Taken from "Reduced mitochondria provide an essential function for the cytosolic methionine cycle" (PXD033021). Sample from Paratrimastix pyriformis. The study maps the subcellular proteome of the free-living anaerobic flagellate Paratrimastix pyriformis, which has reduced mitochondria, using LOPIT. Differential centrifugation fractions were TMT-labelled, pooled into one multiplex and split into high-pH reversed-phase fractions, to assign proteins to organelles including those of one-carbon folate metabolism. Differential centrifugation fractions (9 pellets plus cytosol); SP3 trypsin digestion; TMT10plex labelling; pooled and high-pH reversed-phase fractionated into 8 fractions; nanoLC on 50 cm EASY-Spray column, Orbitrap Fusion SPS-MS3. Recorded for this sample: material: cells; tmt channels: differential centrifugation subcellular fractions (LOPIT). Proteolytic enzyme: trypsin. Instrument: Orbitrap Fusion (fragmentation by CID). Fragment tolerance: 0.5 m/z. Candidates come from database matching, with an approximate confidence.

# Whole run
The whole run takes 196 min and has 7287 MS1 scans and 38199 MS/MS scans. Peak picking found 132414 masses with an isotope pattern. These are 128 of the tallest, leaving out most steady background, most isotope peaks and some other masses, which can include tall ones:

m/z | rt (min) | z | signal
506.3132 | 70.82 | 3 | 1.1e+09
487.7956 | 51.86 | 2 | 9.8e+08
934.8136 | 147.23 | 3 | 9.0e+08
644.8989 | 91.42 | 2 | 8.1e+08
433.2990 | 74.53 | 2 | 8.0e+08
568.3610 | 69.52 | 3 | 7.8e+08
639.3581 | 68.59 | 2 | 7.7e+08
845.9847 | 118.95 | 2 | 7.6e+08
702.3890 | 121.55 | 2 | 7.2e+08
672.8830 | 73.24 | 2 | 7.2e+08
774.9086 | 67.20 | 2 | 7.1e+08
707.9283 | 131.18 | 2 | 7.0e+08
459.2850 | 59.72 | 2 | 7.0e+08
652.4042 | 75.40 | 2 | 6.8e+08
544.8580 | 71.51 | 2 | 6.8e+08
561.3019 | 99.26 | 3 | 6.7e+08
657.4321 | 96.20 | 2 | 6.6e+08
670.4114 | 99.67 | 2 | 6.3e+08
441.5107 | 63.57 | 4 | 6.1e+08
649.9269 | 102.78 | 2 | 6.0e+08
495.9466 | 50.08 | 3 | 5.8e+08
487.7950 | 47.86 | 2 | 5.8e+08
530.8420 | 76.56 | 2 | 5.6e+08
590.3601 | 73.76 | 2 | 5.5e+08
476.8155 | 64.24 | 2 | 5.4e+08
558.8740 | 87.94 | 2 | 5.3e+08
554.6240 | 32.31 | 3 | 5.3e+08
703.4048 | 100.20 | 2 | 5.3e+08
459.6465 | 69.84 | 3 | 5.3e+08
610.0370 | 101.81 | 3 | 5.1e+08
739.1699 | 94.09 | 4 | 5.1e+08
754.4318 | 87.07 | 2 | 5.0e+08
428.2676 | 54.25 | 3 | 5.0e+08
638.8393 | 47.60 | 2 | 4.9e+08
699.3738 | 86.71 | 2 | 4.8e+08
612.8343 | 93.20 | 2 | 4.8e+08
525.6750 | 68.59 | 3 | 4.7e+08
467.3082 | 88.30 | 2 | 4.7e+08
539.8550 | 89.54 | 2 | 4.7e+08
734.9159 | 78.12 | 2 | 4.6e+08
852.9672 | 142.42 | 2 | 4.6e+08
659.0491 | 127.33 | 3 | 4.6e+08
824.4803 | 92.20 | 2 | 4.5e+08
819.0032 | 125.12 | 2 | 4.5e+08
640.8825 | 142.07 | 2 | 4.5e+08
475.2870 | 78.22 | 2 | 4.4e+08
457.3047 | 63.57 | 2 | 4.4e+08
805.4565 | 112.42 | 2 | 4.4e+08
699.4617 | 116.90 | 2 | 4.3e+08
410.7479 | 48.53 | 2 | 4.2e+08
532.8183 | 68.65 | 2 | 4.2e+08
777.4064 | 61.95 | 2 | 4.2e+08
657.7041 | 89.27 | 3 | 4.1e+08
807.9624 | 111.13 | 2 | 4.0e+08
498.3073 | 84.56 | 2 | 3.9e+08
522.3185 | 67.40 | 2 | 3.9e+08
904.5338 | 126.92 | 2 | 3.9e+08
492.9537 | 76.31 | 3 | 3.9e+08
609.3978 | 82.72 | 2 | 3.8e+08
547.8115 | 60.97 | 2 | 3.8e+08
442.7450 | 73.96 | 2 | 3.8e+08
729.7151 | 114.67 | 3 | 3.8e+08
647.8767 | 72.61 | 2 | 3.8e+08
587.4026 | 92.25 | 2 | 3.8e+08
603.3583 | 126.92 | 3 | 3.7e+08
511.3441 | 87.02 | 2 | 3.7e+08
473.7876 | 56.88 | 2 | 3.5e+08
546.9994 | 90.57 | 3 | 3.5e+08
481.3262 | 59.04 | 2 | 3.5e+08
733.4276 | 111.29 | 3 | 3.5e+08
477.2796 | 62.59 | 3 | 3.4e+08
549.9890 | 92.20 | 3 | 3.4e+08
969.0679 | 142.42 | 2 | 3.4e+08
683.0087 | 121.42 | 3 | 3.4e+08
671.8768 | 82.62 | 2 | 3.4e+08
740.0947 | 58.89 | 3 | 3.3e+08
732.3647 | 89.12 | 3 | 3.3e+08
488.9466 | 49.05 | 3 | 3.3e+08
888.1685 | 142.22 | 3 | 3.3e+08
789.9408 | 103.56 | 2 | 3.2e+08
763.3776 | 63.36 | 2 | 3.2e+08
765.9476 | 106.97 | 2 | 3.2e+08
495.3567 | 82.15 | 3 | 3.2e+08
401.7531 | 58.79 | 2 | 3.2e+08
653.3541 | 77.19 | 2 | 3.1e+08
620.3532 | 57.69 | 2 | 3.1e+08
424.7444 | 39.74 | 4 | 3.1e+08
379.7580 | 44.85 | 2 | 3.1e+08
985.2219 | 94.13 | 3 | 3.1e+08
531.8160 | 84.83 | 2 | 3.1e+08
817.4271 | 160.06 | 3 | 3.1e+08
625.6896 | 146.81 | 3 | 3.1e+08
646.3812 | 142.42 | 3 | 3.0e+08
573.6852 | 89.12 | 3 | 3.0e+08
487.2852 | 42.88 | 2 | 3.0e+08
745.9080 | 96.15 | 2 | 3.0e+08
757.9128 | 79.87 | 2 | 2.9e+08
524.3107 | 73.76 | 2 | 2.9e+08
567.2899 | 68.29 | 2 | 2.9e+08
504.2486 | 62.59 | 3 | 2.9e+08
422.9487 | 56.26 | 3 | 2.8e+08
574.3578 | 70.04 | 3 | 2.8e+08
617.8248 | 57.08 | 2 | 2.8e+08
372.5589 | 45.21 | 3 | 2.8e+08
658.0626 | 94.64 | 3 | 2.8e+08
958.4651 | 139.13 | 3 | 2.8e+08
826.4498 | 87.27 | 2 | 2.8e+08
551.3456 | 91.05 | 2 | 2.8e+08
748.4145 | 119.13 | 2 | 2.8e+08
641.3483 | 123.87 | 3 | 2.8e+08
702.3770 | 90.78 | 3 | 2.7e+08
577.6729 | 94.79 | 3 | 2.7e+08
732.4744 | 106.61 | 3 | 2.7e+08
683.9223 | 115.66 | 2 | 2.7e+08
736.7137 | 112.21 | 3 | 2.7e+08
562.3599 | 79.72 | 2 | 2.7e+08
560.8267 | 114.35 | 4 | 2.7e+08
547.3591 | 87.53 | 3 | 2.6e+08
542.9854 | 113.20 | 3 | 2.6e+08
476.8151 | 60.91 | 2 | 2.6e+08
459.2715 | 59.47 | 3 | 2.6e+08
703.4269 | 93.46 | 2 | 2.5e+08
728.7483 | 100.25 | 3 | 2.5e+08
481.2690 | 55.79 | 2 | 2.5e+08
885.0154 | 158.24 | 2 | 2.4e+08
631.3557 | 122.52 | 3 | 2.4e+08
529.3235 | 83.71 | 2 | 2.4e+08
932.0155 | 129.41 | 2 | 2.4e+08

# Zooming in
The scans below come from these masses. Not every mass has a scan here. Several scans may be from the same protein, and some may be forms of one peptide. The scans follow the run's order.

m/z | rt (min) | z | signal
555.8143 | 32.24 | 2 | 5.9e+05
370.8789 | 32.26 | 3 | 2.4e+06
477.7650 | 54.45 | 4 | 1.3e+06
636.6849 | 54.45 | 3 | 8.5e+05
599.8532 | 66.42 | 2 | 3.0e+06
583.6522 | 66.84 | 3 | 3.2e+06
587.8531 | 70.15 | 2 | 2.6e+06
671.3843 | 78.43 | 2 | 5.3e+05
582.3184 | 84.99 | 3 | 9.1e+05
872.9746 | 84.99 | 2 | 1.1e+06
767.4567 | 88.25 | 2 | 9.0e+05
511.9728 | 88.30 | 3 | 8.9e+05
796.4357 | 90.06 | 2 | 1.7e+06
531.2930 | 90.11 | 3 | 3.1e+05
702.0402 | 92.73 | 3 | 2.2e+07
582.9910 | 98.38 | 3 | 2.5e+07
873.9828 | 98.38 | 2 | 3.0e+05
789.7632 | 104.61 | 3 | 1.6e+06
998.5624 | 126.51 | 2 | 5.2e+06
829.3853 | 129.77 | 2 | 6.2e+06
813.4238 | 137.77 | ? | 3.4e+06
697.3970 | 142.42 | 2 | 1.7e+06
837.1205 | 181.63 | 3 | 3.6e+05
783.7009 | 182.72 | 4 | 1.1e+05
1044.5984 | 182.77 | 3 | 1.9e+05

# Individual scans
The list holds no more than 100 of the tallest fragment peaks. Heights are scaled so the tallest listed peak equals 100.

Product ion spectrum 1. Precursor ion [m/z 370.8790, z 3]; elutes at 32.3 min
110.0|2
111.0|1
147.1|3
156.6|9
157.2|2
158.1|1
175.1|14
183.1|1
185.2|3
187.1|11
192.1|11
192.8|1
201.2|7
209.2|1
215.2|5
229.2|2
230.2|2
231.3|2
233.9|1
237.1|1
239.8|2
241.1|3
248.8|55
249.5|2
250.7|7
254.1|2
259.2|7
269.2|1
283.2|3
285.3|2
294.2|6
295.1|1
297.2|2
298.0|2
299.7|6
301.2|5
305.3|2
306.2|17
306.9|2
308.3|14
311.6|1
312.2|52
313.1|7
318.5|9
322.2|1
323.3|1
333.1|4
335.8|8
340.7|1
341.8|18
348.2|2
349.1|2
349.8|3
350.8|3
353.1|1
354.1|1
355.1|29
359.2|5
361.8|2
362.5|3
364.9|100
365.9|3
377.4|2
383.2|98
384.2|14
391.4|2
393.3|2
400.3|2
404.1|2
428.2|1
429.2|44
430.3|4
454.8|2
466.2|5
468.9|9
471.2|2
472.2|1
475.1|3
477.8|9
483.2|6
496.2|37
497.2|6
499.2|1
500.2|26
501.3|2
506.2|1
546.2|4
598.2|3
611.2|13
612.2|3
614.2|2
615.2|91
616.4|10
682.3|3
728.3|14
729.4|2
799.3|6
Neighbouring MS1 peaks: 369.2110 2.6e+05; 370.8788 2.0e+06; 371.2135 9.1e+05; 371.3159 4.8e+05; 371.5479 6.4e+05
Suggested sequence: [+229.1629]-AQADLAHR
Conf.: near certain, 99%
Ions assigned: 383.2 -> y3, 615.2 -> b4, 248.8 -> y4^2, 312.2 -> y2, 429.2 -> b2, 496.2 -> y4, 500.2 -> b3, 341.8 -> y6^2, 306.2 -> y5^2, 728.3 -> b5, 175.1 -> y1, 308.3 -> b4^2, 384.2 -> y3 iso1, 611.2 -> y5, 192.1 -> y3^2, 616.4 -> b4 iso1, 468.9 -> b7^2, 156.6 -> y2^2, 483.2 -> b3-17, 497.2 -> y4 iso1, 799.3 -> b6, 301.2 -> b1, 430.3 -> b2 iso1, 682.3 -> y6, 612.2 -> y5 iso1, 501.3 -> b3 iso1, 110.0 -> Imm-H, 729.4 -> b5 iso1

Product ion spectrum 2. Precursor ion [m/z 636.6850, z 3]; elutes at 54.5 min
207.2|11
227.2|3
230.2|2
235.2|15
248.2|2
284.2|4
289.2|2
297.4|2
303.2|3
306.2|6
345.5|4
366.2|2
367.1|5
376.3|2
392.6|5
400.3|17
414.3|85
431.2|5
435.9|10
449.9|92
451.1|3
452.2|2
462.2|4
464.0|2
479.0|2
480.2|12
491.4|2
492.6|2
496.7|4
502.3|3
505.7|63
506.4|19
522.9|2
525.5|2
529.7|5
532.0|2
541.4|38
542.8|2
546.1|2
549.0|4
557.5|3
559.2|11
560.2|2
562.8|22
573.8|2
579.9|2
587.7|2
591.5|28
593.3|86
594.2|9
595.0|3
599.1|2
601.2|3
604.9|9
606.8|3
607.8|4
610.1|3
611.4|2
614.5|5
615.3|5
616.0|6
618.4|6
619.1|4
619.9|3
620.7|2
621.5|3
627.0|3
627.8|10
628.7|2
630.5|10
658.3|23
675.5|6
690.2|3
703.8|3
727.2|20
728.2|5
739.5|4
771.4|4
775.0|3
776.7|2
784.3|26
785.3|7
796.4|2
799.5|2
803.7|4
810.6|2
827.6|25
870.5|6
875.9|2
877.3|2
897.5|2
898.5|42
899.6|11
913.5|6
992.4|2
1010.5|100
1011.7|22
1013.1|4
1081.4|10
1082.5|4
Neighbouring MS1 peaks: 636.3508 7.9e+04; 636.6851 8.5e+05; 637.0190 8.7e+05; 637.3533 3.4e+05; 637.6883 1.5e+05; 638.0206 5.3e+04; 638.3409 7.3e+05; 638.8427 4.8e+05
Suggested sequence: [+229.1629]-HLLPHAPEGPAGAAAGGR
Conf.: near certain, 99%
Ions assigned: 1010.5 -> y12, 449.9 -> b6^2, 593.3 -> b3, 414.3 -> b5^2, 505.7 -> y12^2, 898.5 -> b6, 541.4 -> y13^2, 591.5 -> b9^2, 784.3 -> y10, 658.3 -> y15^2, 562.8 -> b8^2, 1011.7 -> y12 iso1, 727.2 -> y9, 480.2 -> b2, 559.2 -> y7, 899.6 -> b6 iso1, 1081.4 -> y13, 594.2 -> b3 iso1, 785.3 -> y10 iso1, 913.5 -> y11, 728.2 -> y9 iso1, 392.6 -> y10^2, 367.1 -> b1, 431.2 -> y5, 1082.5 -> y13 iso1, 462.2 -> b2-18, 771.4 -> y17^2, 502.3 -> y6, 703.8 -> b12^2, 289.2 -> y3, 560.2 -> y7 iso1

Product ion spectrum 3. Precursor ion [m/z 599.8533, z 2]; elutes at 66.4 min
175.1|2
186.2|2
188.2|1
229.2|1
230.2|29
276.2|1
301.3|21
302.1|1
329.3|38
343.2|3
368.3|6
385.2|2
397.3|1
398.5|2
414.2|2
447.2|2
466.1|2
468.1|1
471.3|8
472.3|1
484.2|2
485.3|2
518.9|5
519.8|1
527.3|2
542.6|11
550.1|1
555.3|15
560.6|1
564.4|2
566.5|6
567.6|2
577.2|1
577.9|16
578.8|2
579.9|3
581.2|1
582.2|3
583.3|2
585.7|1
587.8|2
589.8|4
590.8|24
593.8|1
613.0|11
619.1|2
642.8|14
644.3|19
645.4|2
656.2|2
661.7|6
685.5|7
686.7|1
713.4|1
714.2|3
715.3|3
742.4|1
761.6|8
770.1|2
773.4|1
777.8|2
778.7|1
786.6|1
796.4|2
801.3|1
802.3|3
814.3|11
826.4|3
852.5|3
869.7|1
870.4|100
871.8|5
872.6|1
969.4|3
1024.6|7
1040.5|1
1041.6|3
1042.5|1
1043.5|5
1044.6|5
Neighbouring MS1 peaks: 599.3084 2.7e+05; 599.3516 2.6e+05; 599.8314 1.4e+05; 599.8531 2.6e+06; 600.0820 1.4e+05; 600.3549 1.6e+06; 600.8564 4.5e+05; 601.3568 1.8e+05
Suggested sequence: [+229.1629]-VPETGTPLR
Conf.: very likely, 90%
Ions assigned: 870.4 -> y8, 329.3 -> b1, 590.8 -> precursor-18^2, 301.3 -> a1, 644.3 -> y6, 555.3 -> b3, 814.3 -> b6, 1024.6 -> b8, 368.3 -> y3-17, 852.5 -> y8-18, 385.2 -> y3, 796.4 -> b6-18, 645.4 -> y6 iso1

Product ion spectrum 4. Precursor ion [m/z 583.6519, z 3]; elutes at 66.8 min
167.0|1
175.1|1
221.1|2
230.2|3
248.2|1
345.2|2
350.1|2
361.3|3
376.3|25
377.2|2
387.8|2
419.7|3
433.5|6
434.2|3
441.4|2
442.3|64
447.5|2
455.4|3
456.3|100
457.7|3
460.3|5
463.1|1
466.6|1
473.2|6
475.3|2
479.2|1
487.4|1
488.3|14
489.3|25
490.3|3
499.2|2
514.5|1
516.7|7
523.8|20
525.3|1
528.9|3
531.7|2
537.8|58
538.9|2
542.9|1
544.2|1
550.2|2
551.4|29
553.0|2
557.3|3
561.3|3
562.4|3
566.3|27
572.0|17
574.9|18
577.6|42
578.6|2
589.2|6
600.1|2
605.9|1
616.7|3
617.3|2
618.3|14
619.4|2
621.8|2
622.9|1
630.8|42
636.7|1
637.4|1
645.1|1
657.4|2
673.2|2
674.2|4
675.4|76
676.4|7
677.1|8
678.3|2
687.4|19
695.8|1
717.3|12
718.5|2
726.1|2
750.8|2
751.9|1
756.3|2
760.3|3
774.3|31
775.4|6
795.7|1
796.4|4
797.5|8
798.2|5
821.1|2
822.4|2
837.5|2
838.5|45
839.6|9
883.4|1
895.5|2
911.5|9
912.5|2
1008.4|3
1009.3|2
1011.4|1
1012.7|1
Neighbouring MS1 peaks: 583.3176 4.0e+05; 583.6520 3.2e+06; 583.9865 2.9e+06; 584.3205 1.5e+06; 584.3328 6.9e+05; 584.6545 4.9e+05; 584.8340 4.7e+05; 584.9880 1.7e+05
Suggested sequence: [+229.1629]-MVEQGHYGELK[+229.1629]
Conf.: near certain, 99%
Ions assigned: 456.3 -> b6^2, 675.4 -> y4, 442.3 -> b2-18, 537.8 -> b7^2, 838.5 -> y5, 577.6 -> precursor-18^3, 630.8 -> b9^2, 774.3 -> b5, 566.3 -> b8^2, 376.3 -> y1, 489.3 -> y2, 687.4 -> b10^2, 618.3 -> y3, 488.3 -> y6^2, 717.3 -> b4, 839.6 -> y5 iso1, 911.5 -> b6, 516.7 -> y7^2, 676.4 -> y4 iso1, 589.2 -> b3, 775.4 -> b5 iso1, 460.3 -> b2, 419.7 -> y5^2, 490.3 -> y2 iso1, 561.3 -> a3, 361.3 -> b1, 912.5 -> b6 iso1, 657.4 -> y4-18, 377.2 -> y1 iso1, 619.4 -> y3 iso1, 718.5 -> b4 iso1

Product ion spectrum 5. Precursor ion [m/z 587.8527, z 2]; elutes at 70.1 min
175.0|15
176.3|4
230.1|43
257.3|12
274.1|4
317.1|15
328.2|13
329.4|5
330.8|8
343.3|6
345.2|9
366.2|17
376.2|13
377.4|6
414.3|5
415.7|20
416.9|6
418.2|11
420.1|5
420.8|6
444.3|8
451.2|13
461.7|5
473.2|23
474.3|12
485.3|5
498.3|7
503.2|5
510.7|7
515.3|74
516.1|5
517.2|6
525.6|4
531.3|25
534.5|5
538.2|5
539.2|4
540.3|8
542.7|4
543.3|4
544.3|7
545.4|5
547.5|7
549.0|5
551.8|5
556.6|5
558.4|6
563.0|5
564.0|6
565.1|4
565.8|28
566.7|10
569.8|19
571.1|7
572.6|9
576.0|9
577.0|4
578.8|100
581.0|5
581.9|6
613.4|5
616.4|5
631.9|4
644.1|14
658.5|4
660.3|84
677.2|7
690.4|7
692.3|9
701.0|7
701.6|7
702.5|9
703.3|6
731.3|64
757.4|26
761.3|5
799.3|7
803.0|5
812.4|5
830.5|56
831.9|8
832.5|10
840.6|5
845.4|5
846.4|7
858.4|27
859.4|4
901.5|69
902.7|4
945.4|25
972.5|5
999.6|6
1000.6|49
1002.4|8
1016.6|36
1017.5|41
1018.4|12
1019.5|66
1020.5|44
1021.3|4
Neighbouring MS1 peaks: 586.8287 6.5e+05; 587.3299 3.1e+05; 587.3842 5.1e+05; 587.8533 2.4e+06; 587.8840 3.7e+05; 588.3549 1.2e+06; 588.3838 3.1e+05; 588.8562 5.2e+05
Suggested sequence: [+229.1629]-STLEAVAVR
Conf.: near certain, 99%
Ions assigned: 578.8 -> precursor-18^2, 660.3 -> b4, 515.3 -> y5, 901.5 -> b7, 731.3 -> b5, 830.5 -> b6, 1000.6 -> b8, 858.4 -> y8, 757.4 -> y7, 531.3 -> b3, 175.0 -> y1, 317.1 -> b1, 328.2 -> y3-17, 418.2 -> b2, 345.2 -> y3, 444.3 -> y4, 972.5 -> a8, 516.1 -> y5 iso1, 812.4 -> b6-18, 503.2 -> a3, 274.1 -> y2, 859.4 -> y8 iso1

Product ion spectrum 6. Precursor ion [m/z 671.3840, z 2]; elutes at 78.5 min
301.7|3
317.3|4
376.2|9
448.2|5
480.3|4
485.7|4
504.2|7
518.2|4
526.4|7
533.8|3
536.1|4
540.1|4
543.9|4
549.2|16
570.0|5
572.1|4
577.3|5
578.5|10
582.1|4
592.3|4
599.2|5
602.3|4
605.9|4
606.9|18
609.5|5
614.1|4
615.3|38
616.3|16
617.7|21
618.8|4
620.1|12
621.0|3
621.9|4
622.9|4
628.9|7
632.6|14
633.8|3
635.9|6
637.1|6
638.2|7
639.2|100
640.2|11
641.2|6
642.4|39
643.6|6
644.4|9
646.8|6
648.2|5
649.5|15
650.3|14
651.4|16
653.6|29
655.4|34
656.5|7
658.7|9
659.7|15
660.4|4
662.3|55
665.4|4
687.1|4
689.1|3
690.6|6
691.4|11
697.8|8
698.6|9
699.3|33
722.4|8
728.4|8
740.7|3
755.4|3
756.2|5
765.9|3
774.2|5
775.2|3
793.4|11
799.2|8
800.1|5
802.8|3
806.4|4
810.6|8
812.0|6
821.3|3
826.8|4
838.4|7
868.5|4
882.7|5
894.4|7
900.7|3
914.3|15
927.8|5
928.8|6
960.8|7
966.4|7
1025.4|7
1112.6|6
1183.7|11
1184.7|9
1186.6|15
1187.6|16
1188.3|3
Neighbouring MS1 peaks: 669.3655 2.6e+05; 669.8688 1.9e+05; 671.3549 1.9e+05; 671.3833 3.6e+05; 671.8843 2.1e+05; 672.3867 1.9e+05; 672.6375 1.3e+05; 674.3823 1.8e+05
Suggested sequence: [+229.1629]-SMTAAFQK[+229.1629]
Conf.: very likely, 90%
Ions assigned: 662.3 -> precursor-18^2, 651.4 -> y3, 549.2 -> b3, 793.4 -> y5, 691.4 -> b5, 376.2 -> y1, 722.4 -> y4, 838.4 -> b6, 966.4 -> b7, 894.4 -> y6, 448.2 -> b2, 602.3 -> b4-18

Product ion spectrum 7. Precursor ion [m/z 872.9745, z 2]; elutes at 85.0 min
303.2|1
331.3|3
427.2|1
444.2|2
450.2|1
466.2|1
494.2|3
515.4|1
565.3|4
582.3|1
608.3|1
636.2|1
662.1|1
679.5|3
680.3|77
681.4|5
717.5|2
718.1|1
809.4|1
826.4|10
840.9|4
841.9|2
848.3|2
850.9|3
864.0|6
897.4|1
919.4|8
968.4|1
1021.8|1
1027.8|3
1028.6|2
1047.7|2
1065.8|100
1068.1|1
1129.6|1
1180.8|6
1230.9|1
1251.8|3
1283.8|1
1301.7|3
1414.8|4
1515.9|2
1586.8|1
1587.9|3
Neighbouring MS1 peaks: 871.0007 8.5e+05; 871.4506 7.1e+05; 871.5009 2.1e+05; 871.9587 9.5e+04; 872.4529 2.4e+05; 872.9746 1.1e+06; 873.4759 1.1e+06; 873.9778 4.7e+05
Suggested sequence: [+229.1629]-TYADPAAPLTAPATR
Conf.: near certain, 99%
Ions assigned: 1065.8 -> y11, 680.3 -> b4, 826.4 -> y8, 919.4 -> b7, 1180.8 -> y12, 864.0 -> precursor-18^2, 681.4 -> b4 iso1, 1414.8 -> y14, 565.3 -> b3, 1251.8 -> y13, 494.2 -> b2, 331.3 -> b1, 1301.7 -> b11, 444.2 -> y4, 1129.6 -> b9

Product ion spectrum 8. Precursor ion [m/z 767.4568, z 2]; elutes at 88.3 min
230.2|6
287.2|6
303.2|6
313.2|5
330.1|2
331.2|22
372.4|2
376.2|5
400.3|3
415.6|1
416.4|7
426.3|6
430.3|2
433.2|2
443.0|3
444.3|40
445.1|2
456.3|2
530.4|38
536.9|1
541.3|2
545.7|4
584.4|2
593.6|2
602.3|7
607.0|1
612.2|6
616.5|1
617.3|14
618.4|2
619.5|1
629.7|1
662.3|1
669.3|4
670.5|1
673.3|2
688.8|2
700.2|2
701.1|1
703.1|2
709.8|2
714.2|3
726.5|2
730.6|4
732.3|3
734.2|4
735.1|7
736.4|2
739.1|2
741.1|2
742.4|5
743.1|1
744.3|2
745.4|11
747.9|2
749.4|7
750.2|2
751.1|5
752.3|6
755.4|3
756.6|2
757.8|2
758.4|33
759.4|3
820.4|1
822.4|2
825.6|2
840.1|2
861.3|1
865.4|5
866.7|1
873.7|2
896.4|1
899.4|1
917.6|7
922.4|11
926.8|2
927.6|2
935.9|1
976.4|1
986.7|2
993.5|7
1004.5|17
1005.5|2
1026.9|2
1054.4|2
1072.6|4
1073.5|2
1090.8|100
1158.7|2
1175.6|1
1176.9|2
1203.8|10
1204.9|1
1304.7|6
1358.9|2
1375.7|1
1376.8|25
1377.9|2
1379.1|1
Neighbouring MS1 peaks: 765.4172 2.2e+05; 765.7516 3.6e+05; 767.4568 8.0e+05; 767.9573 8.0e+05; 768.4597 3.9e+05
Suggested sequence: [+229.1629]-TLPAGTFSPGK[+229.1629]
Conf.: near certain, 99%
Ions assigned: 1090.8 -> y9, 444.3 -> b2, 530.4 -> y3, 758.4 -> precursor-18^2, 331.2 -> b1, 1004.5 -> b8, 617.3 -> y4, 922.4 -> y7, 1203.8 -> y10, 917.6 -> b7, 993.5 -> y8, 602.3 -> y10^2, 752.3 -> b6-18, 426.3 -> b2-18, 303.2 -> a1, 612.2 -> b4, 376.2 -> y1, 865.4 -> y6, 742.4 -> a6, 1072.6 -> y9-18, 545.7 -> y9^2, 669.3 -> b5, 445.1 -> b2 iso1, 618.4 -> y4 iso1, 1005.5 -> b8 iso1, 1204.9 -> y10 iso1

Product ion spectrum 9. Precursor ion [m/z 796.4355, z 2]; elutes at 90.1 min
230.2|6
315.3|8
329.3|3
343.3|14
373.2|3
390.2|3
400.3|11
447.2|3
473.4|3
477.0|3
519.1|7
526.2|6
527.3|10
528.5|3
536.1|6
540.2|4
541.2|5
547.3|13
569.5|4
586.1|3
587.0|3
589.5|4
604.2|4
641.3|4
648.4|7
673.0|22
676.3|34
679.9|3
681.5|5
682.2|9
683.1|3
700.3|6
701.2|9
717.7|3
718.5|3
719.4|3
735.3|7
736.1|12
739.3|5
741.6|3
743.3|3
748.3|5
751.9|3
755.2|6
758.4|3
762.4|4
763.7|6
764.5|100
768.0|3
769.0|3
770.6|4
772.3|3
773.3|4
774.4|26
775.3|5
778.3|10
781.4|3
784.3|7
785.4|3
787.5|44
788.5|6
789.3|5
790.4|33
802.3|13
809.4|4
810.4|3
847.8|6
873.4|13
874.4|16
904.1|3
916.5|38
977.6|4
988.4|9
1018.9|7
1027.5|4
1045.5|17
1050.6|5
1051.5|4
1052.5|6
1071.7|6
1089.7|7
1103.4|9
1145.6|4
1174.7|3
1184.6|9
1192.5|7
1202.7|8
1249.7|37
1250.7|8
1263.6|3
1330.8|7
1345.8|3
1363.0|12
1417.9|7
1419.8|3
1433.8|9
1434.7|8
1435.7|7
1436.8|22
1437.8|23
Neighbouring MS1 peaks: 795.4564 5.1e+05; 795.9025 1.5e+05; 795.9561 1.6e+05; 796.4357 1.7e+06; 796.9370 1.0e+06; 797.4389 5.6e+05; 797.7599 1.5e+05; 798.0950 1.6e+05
Suggested sequence: [+229.1629]-LGFENPTTIQSR
Conf.: near certain, 99%
Ions assigned: 787.5 -> precursor-18^2, 916.5 -> y8, 1249.7 -> y11, 676.3 -> b4, 790.4 -> b5, 1045.5 -> y9, 343.3 -> b1, 547.3 -> b3, 802.3 -> y7, 400.3 -> b2, 988.4 -> b7, 1184.6 -> b9-18, 1202.7 -> b9, 315.3 -> a1, 1250.7 -> y11 iso1, 1089.7 -> b8, 648.4 -> a4, 1192.5 -> y10, 1330.8 -> b10, 1071.7 -> b8-18, 773.3 -> b5-17, 1027.5 -> y9-18, 762.4 -> a5, 373.2 -> y3-17, 772.3 -> b5-18, 390.2 -> y3

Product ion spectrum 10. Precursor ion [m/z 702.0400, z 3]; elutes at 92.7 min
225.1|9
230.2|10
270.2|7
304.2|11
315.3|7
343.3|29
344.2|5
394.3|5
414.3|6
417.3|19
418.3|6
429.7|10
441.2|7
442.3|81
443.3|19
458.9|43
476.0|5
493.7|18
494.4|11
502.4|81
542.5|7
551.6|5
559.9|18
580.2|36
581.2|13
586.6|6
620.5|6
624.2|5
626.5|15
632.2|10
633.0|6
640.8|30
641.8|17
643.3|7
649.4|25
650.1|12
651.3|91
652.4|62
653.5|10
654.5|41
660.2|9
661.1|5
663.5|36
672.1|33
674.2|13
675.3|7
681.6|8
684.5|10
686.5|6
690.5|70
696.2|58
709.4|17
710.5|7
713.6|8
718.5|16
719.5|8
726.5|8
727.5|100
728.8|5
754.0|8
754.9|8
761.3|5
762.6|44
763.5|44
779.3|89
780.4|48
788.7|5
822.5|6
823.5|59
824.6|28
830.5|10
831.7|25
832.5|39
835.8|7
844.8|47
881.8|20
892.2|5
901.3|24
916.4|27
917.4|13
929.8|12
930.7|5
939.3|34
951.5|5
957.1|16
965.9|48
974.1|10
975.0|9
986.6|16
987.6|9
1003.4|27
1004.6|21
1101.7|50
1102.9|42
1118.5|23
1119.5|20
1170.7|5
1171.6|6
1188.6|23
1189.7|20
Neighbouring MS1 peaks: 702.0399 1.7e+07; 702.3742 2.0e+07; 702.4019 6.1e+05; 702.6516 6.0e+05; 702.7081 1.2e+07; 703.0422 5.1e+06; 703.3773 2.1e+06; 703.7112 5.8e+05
Suggested sequence: [+229.1629]-LVPLGNYDSHQAYIER
Conf.: near certain, 99%
Ions assigned: 727.5 -> b11^2, 651.3 -> y5, 779.3 -> y6, 502.4 -> y8^2, 442.3 -> b2, 823.5 -> b6, 696.2 -> precursor-18^3, 1101.7 -> b8, 780.4 -> y6 iso1, 965.9 -> b15^2, 844.8 -> b13^2, 458.9 -> y7^2, 663.5 -> b10^2, 580.2 -> y4, 343.3 -> b1, 824.6 -> b6 iso1, 916.4 -> y7, 1003.4 -> y8, 831.7 -> y14^2, 1118.5 -> y9, 1188.6 -> b9, 1004.6 -> y8 iso1, 1189.7 -> b9 iso1, 1119.5 -> y9 iso1, 443.3 -> b2 iso1, 417.3 -> y3, 559.9 -> y9^2, 709.4 -> b5, 718.5 -> b11-18^2 or y12-17^2, 986.6 -> b7, 581.2 -> y4 iso1, 917.4 -> y7 iso1, 304.2 -> y2, 987.6 -> b7 iso1, 710.5 -> b5 iso1, 414.3 -> a2, 418.3 -> y3 iso1, 761.3 -> y6-18

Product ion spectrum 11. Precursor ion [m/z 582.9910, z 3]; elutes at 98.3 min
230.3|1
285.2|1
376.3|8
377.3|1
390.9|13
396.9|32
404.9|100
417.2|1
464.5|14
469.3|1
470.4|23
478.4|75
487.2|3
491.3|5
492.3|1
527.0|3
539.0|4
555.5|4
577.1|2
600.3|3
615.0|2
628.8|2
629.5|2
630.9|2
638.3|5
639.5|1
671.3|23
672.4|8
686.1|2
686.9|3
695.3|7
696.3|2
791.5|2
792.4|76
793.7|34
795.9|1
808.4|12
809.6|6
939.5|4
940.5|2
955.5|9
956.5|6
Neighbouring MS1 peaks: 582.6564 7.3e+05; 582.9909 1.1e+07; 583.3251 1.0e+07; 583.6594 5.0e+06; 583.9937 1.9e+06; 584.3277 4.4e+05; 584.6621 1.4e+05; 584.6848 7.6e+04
Suggested sequence: [+229.1629]-AGELAHFPGFDK[+229.1629]
Conf.: near certain, 99%
Ions assigned: 404.9 -> b6^2, 792.4 -> y5, 478.4 -> b7^2, 396.9 -> y5^2, 671.3 -> b5, 470.4 -> y6^2, 808.4 -> b6, 955.5 -> b7, 672.4 -> b5 iso1, 376.3 -> y1, 956.5 -> b7 iso1, 809.6 -> b6 iso1, 491.3 -> y2, 638.3 -> y3, 939.5 -> y6, 555.5 -> b9^2, 539.0 -> y7^2, 600.3 -> b4, 487.2 -> b3, 527.0 -> b8^2, 628.8 -> b10^2, 940.5 -> y6 iso1, 577.1 -> precursor-18^3, 639.5 -> y3 iso1, 492.3 -> y2 iso1, 377.3 -> y1 iso1

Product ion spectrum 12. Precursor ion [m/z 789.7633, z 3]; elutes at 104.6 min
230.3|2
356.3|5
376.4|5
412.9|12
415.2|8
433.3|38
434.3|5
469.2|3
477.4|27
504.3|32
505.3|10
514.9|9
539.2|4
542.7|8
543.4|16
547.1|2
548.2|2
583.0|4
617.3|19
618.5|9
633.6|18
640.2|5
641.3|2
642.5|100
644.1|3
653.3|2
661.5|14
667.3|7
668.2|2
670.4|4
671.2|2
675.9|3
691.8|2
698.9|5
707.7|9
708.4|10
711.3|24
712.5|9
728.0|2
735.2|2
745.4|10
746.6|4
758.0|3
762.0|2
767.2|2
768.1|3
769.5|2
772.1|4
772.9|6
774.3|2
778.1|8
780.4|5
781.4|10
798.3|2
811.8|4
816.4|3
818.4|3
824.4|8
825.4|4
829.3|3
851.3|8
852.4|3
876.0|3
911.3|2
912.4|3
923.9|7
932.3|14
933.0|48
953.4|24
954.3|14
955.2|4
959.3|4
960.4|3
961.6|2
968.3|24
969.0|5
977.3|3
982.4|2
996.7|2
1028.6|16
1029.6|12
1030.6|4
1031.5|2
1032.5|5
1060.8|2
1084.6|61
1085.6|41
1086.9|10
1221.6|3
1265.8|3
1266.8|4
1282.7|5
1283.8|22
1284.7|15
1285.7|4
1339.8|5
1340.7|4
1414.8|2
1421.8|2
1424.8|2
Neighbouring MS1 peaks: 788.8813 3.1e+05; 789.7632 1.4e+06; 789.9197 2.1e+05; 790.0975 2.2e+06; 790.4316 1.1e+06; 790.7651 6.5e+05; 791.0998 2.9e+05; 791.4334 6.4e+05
Suggested sequence: [+229.1629]-GQPAGALEMPTGPDAQLAGK[+229.1629]
Conf.: near certain, 99%
Ions assigned: 642.5 -> y11^2, 1084.6 -> b9, 433.3 -> y2, 504.3 -> y3, 477.4 -> b8^2, 953.4 -> b8, 968.3 -> b18^2 or y18-18^2, 711.3 -> b6, 1283.8 -> y11, 617.3 -> y4, 1028.6 -> y8, 543.4 -> y9^2, 1284.7 -> y11 iso1, 661.5 -> b12-18^2, 954.3 -> b8 iso1, 932.3 -> b17^2, 1029.6 -> y8 iso1, 412.9 -> b7^2, 505.3 -> y3 iso1, 745.4 -> y5, 712.5 -> b6 iso1, 514.9 -> y8^2, 707.7 -> y12^2, 415.2 -> b2, 824.4 -> b7, 376.4 -> y1, 1282.7 -> b11, 434.3 -> y2 iso1, 640.2 -> b5, 1339.8 -> b12, 1340.7 -> b12 iso1, 811.8 -> b15^2, 825.4 -> b7 iso1, 670.4 -> b12^2, 876.0 -> b16^2, 816.4 -> y6, 977.3 -> y18^2, 996.7 -> b19^2, 641.3 -> b5 iso1, 1414.8 -> y12

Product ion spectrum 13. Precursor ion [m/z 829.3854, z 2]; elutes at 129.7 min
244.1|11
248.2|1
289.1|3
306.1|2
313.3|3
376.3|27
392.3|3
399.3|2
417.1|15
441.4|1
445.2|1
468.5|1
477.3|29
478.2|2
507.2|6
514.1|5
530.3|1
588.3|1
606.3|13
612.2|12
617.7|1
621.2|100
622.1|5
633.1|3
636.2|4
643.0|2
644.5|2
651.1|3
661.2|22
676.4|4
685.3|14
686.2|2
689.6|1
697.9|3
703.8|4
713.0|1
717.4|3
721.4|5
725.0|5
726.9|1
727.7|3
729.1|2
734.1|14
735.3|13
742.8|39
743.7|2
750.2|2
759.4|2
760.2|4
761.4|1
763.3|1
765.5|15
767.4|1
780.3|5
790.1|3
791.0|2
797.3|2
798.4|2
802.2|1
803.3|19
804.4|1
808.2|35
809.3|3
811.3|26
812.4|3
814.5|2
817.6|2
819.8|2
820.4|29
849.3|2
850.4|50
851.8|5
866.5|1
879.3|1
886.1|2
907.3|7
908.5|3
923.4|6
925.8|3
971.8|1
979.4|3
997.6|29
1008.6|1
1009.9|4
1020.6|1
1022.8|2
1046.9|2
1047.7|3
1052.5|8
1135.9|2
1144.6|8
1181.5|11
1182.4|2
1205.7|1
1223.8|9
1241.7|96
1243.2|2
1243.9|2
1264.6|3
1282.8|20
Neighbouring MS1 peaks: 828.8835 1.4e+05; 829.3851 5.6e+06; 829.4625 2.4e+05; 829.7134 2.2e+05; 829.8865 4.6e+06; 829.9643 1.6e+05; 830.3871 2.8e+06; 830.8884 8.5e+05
Suggested sequence: [+42.0106]-MDQPFFDEETK[+229.1629]
Conf.: near certain, 99%
Ions assigned: 621.2 -> y8^2, 1241.7 -> y8, 850.4 -> y5, 742.8 -> y10^2, 808.2 -> b6, 997.6 -> y6, 820.4 -> precursor-18^2, 477.3 -> y2, 376.3 -> y1, 661.2 -> b5, 417.1 -> b3, 685.3 -> y9^2, 606.3 -> y3, 735.3 -> y4, 1181.5 -> b9, 1052.5 -> b8, 1144.6 -> y7, 923.4 -> b7, 514.1 -> b4, 1264.6 -> b10-18, 289.1 -> b2, 809.3 -> b6 iso1, 717.4 -> y4-18, 979.4 -> y6-18, 478.2 -> y2 iso1, 1182.4 -> b9 iso1

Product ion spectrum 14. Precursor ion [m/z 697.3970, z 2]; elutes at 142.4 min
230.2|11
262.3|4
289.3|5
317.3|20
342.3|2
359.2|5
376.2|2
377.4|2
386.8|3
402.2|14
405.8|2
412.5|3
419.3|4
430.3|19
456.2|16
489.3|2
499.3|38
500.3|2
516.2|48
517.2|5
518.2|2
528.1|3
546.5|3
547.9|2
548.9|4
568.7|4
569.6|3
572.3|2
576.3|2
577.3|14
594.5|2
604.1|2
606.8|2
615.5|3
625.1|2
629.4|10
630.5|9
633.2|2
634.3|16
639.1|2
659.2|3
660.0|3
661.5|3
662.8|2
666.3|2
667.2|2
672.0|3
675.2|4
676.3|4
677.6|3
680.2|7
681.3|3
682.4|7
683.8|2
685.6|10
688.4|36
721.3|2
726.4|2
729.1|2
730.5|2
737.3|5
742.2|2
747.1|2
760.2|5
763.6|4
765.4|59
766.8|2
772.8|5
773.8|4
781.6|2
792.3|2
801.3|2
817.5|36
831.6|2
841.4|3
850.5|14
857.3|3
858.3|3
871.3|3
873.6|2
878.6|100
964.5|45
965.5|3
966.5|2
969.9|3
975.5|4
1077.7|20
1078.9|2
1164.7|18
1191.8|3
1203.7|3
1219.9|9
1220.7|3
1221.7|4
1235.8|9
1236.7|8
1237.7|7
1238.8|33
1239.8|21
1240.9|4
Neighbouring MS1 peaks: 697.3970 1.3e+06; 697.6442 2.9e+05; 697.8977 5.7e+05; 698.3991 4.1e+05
Suggested sequence: [+229.1629]-SIFGMLPPFR
Conf.: near certain, 99%
Ions assigned: 878.6 -> b6, 765.4 -> b5, 516.2 -> y4, 964.5 -> y8, 499.3 -> y4-17, 817.5 -> y7, 688.4 -> precursor-18^2, 1077.7 -> y9, 317.3 -> b1, 430.3 -> b2, 634.3 -> b4, 850.5 -> a6, 577.3 -> b3, 402.2 -> a2 or y3-17, 629.4 -> y5, 1219.9 -> b9, 289.3 -> a1, 517.2 -> y4 iso1, 975.5 -> b7, 419.3 -> y3, 965.5 -> y8 iso1, 1220.7 -> b9 iso1, 500.3 -> y4-17 iso1, 1078.9 -> y9 iso1

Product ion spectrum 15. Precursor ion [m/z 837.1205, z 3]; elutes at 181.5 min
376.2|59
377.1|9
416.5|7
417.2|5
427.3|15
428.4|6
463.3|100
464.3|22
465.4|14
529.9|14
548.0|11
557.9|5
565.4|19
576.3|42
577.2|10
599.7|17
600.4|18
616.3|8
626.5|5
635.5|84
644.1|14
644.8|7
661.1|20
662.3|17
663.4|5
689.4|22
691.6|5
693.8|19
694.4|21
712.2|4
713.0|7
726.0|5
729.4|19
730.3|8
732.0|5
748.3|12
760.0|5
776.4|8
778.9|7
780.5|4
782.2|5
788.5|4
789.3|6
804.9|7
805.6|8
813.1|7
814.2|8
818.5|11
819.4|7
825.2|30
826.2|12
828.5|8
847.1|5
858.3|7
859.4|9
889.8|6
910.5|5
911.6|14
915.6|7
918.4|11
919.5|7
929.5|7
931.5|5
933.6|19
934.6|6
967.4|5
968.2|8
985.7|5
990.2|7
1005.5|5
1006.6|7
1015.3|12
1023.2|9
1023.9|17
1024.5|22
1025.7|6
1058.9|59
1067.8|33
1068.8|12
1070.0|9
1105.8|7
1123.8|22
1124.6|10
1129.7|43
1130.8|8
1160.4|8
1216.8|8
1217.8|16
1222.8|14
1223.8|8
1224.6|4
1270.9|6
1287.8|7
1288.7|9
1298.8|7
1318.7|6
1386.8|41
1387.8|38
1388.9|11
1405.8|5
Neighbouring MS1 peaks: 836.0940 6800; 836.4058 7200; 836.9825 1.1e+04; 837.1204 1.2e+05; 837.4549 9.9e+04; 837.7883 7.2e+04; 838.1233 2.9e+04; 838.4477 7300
Suggested sequence: [+229.1629]-SVAEIEAEASAVW[+3.9949]DELLSK[+229.1629]
Conf.: very likely, 90%
Ions assigned: 463.3 -> y2, 635.5 -> b11-18^2, 1058.9 -> b18-18^2 or b8, 376.2 -> y1, 1129.7 -> b9, 576.3 -> y3, 1386.8 -> b12, 1387.8 -> b12 iso1, 1067.8 -> b18^2, 464.3 -> y2 iso1, 1024.5 -> b17^2, 1123.8 -> y7, 689.4 -> y4, 729.4 -> b5, 565.4 -> b9^2, 693.8 -> b12^2, 933.6 -> y6, 1222.8 -> y8, 1015.3 -> b17-18^2, 818.5 -> y5, 577.2 -> y3 iso1, 1124.6 -> y7 iso1, 377.1 -> y1 iso1, 1130.8 -> b9 iso1, 1216.8 -> b10, 730.3 -> b5 iso1, 1223.8 -> y8 iso1, 616.3 -> b4, 1287.8 -> b11, 929.5 -> b7, 416.5 -> b2, 915.6 -> y6-18, 934.6 -> y6 iso1

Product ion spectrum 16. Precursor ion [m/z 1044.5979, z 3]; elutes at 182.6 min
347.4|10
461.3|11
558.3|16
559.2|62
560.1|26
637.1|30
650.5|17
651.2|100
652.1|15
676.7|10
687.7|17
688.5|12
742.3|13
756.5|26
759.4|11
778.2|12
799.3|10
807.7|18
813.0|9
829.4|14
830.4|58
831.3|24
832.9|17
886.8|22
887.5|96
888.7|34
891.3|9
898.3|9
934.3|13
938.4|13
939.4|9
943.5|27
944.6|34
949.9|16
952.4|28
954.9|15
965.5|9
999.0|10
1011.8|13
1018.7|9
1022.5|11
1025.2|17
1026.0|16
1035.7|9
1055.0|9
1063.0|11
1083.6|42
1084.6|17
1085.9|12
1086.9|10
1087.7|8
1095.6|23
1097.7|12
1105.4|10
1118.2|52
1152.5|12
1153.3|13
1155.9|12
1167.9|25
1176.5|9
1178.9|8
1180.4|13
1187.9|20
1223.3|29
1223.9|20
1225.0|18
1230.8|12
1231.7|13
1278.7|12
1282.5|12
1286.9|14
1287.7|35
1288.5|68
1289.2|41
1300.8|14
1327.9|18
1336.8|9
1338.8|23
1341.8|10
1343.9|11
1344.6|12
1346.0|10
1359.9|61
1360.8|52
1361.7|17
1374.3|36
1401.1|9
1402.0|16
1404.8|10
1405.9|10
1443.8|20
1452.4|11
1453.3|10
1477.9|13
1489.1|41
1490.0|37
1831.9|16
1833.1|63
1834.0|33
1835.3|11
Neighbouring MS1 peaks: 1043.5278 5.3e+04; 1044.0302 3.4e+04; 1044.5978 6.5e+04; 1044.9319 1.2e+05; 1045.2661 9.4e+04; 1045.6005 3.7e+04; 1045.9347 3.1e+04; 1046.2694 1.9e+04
Suggested sequence: [+229.1629]-TLDEAALK[+229.1629]PIFDEFGQVIEVAVIR
Conf.: near certain, 99%
Ions assigned: 651.2 -> b8^2, 1288.5 -> b19^2, 559.2 -> b3, 1359.9 -> y12, 830.4 -> b6, 1360.8 -> y12 iso1, 1083.6 -> y10, 943.5 -> b7, 560.1 -> b3 iso1, 831.3 -> b6 iso1, 1223.9 -> b18^2, 1025.2 -> b14^2, 1084.6 -> y10 iso1, 1831.9 -> y16, 1300.8 -> b8, 1344.6 -> y22^2, 1230.8 -> y11, 759.4 -> b5

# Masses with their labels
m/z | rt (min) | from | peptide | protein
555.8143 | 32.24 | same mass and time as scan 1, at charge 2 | [+229.1629]-AQADLAHR | FHA domain-containing protein (A0ABQ8UMF7)
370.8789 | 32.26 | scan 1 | [+229.1629]-AQADLAHR | FHA domain-containing protein (A0ABQ8UMF7)
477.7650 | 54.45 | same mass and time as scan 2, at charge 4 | [+229.1629]-HLLPHAPEGPAGAAAGGR | FHA domain-containing protein (A0ABQ8UMF7)
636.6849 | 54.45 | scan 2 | [+229.1629]-HLLPHAPEGPAGAAAGGR | FHA domain-containing protein (A0ABQ8UMF7)
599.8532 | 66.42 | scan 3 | [+229.1629]-VPETGTPLR | FHA domain-containing protein (A0ABQ8UMF7)
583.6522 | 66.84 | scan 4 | [+229.1629]-MVEQGHYGELK[+229.1629] | ATP-dependent RNA helicase (A0ABQ8UAC5)
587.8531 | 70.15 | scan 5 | [+229.1629]-STLEAVAVR | FHA domain-containing protein (A0ABQ8UMF7)
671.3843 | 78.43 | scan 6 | [+229.1629]-SMTAAFQK[+229.1629] | FHA domain-containing protein (A0ABQ8UMF7)
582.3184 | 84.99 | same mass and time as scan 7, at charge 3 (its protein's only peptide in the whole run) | [+229.1629]-TYADPAAPLTAPATR | Uncharacterized protein (A0ABQ8UY47) (rests on one peptide)
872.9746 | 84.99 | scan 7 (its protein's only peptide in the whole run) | [+229.1629]-TYADPAAPLTAPATR | Uncharacterized protein (A0ABQ8UY47) (rests on one peptide)
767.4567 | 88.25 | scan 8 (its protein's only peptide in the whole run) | [+229.1629]-TLPAGTFSPGK[+229.1629] | At4g15545-like C-terminal domain-containing protein (A0ABQ8URG9) (rests on one peptide)
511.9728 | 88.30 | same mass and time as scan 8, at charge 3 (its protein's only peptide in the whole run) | [+229.1629]-TLPAGTFSPGK[+229.1629] | At4g15545-like C-terminal domain-containing protein (A0ABQ8URG9) (rests on one peptide)
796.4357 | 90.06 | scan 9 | [+229.1629]-LGFENPTTIQSR | ATP-dependent RNA helicase (A0ABQ8UAC5)
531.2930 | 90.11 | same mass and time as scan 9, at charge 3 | [+229.1629]-LGFENPTTIQSR | ATP-dependent RNA helicase (A0ABQ8UAC5)
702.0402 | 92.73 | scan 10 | [+229.1629]-LVPLGNYDSHQAYIER | Plant auxin-responsive GH3 (A0ABQ8UVT7)
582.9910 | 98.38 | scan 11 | [+229.1629]-AGELAHFPGFDK[+229.1629] | Plant auxin-responsive GH3 (A0ABQ8UVT7)
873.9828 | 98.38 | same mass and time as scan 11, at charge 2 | [+229.1629]-AGELAHFPGFDK[+229.1629] | Plant auxin-responsive GH3 (A0ABQ8UVT7)
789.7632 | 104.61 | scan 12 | [+229.1629]-GQPAGALEMPTGPDAQLAGK[+229.1629] | FHA domain-containing protein (A0ABQ8UMF7)
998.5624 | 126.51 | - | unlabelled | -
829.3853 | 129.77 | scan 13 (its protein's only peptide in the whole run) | [+42.0106]-MDQPFFDEETK[+229.1629] | Uncharacterized protein (A0ABQ8U800) (rests on one peptide)
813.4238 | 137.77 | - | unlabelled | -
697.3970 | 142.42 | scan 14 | [+229.1629]-SIFGMLPPFR | ATP-dependent RNA helicase (A0ABQ8UAC5)
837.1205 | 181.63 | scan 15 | [+229.1629]-SVAEIEAEASAVW[+3.9949]DELLSK[+229.1629] | Plant auxin-responsive GH3 (A0ABQ8UVT7)
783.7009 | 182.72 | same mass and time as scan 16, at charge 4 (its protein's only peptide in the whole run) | [+229.1629]-TLDEAALK[+229.1629]PIFDEFGQVIEVAVIR | RNA-binding protein BRN1 (A0ABQ8UYZ0) (rests on one peptide)
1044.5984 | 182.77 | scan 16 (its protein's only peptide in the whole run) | [+229.1629]-TLDEAALK[+229.1629]PIFDEFGQVIEVAVIR | RNA-binding protein BRN1 (A0ABQ8UYZ0) (rests on one peptide)

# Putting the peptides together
- Scans 1, 2, 3, 5, 6 and 12: 6 peptides of FHA domain-containing protein (PAPYR_3376, A0ABQ8UMF7). These scans cover residues 201-209, 237-244, 491-508, 602-629 and 1119-1127 of its 1572 residues.
- Scans 4, 9 and 14: 3 peptides of ATP-dependent RNA helicase (PAPYR_8558, A0ABQ8UAC5). These scans cover residues 33-44 and 418-438 of its 697 residues.
- Scans 10, 11 and 15: 3 peptides of Plant auxin-responsive GH3 (PAPYR_1798, A0ABQ8UVT7). These scans cover residues 81-96, 261-272 and 514-532 of its 621 residues.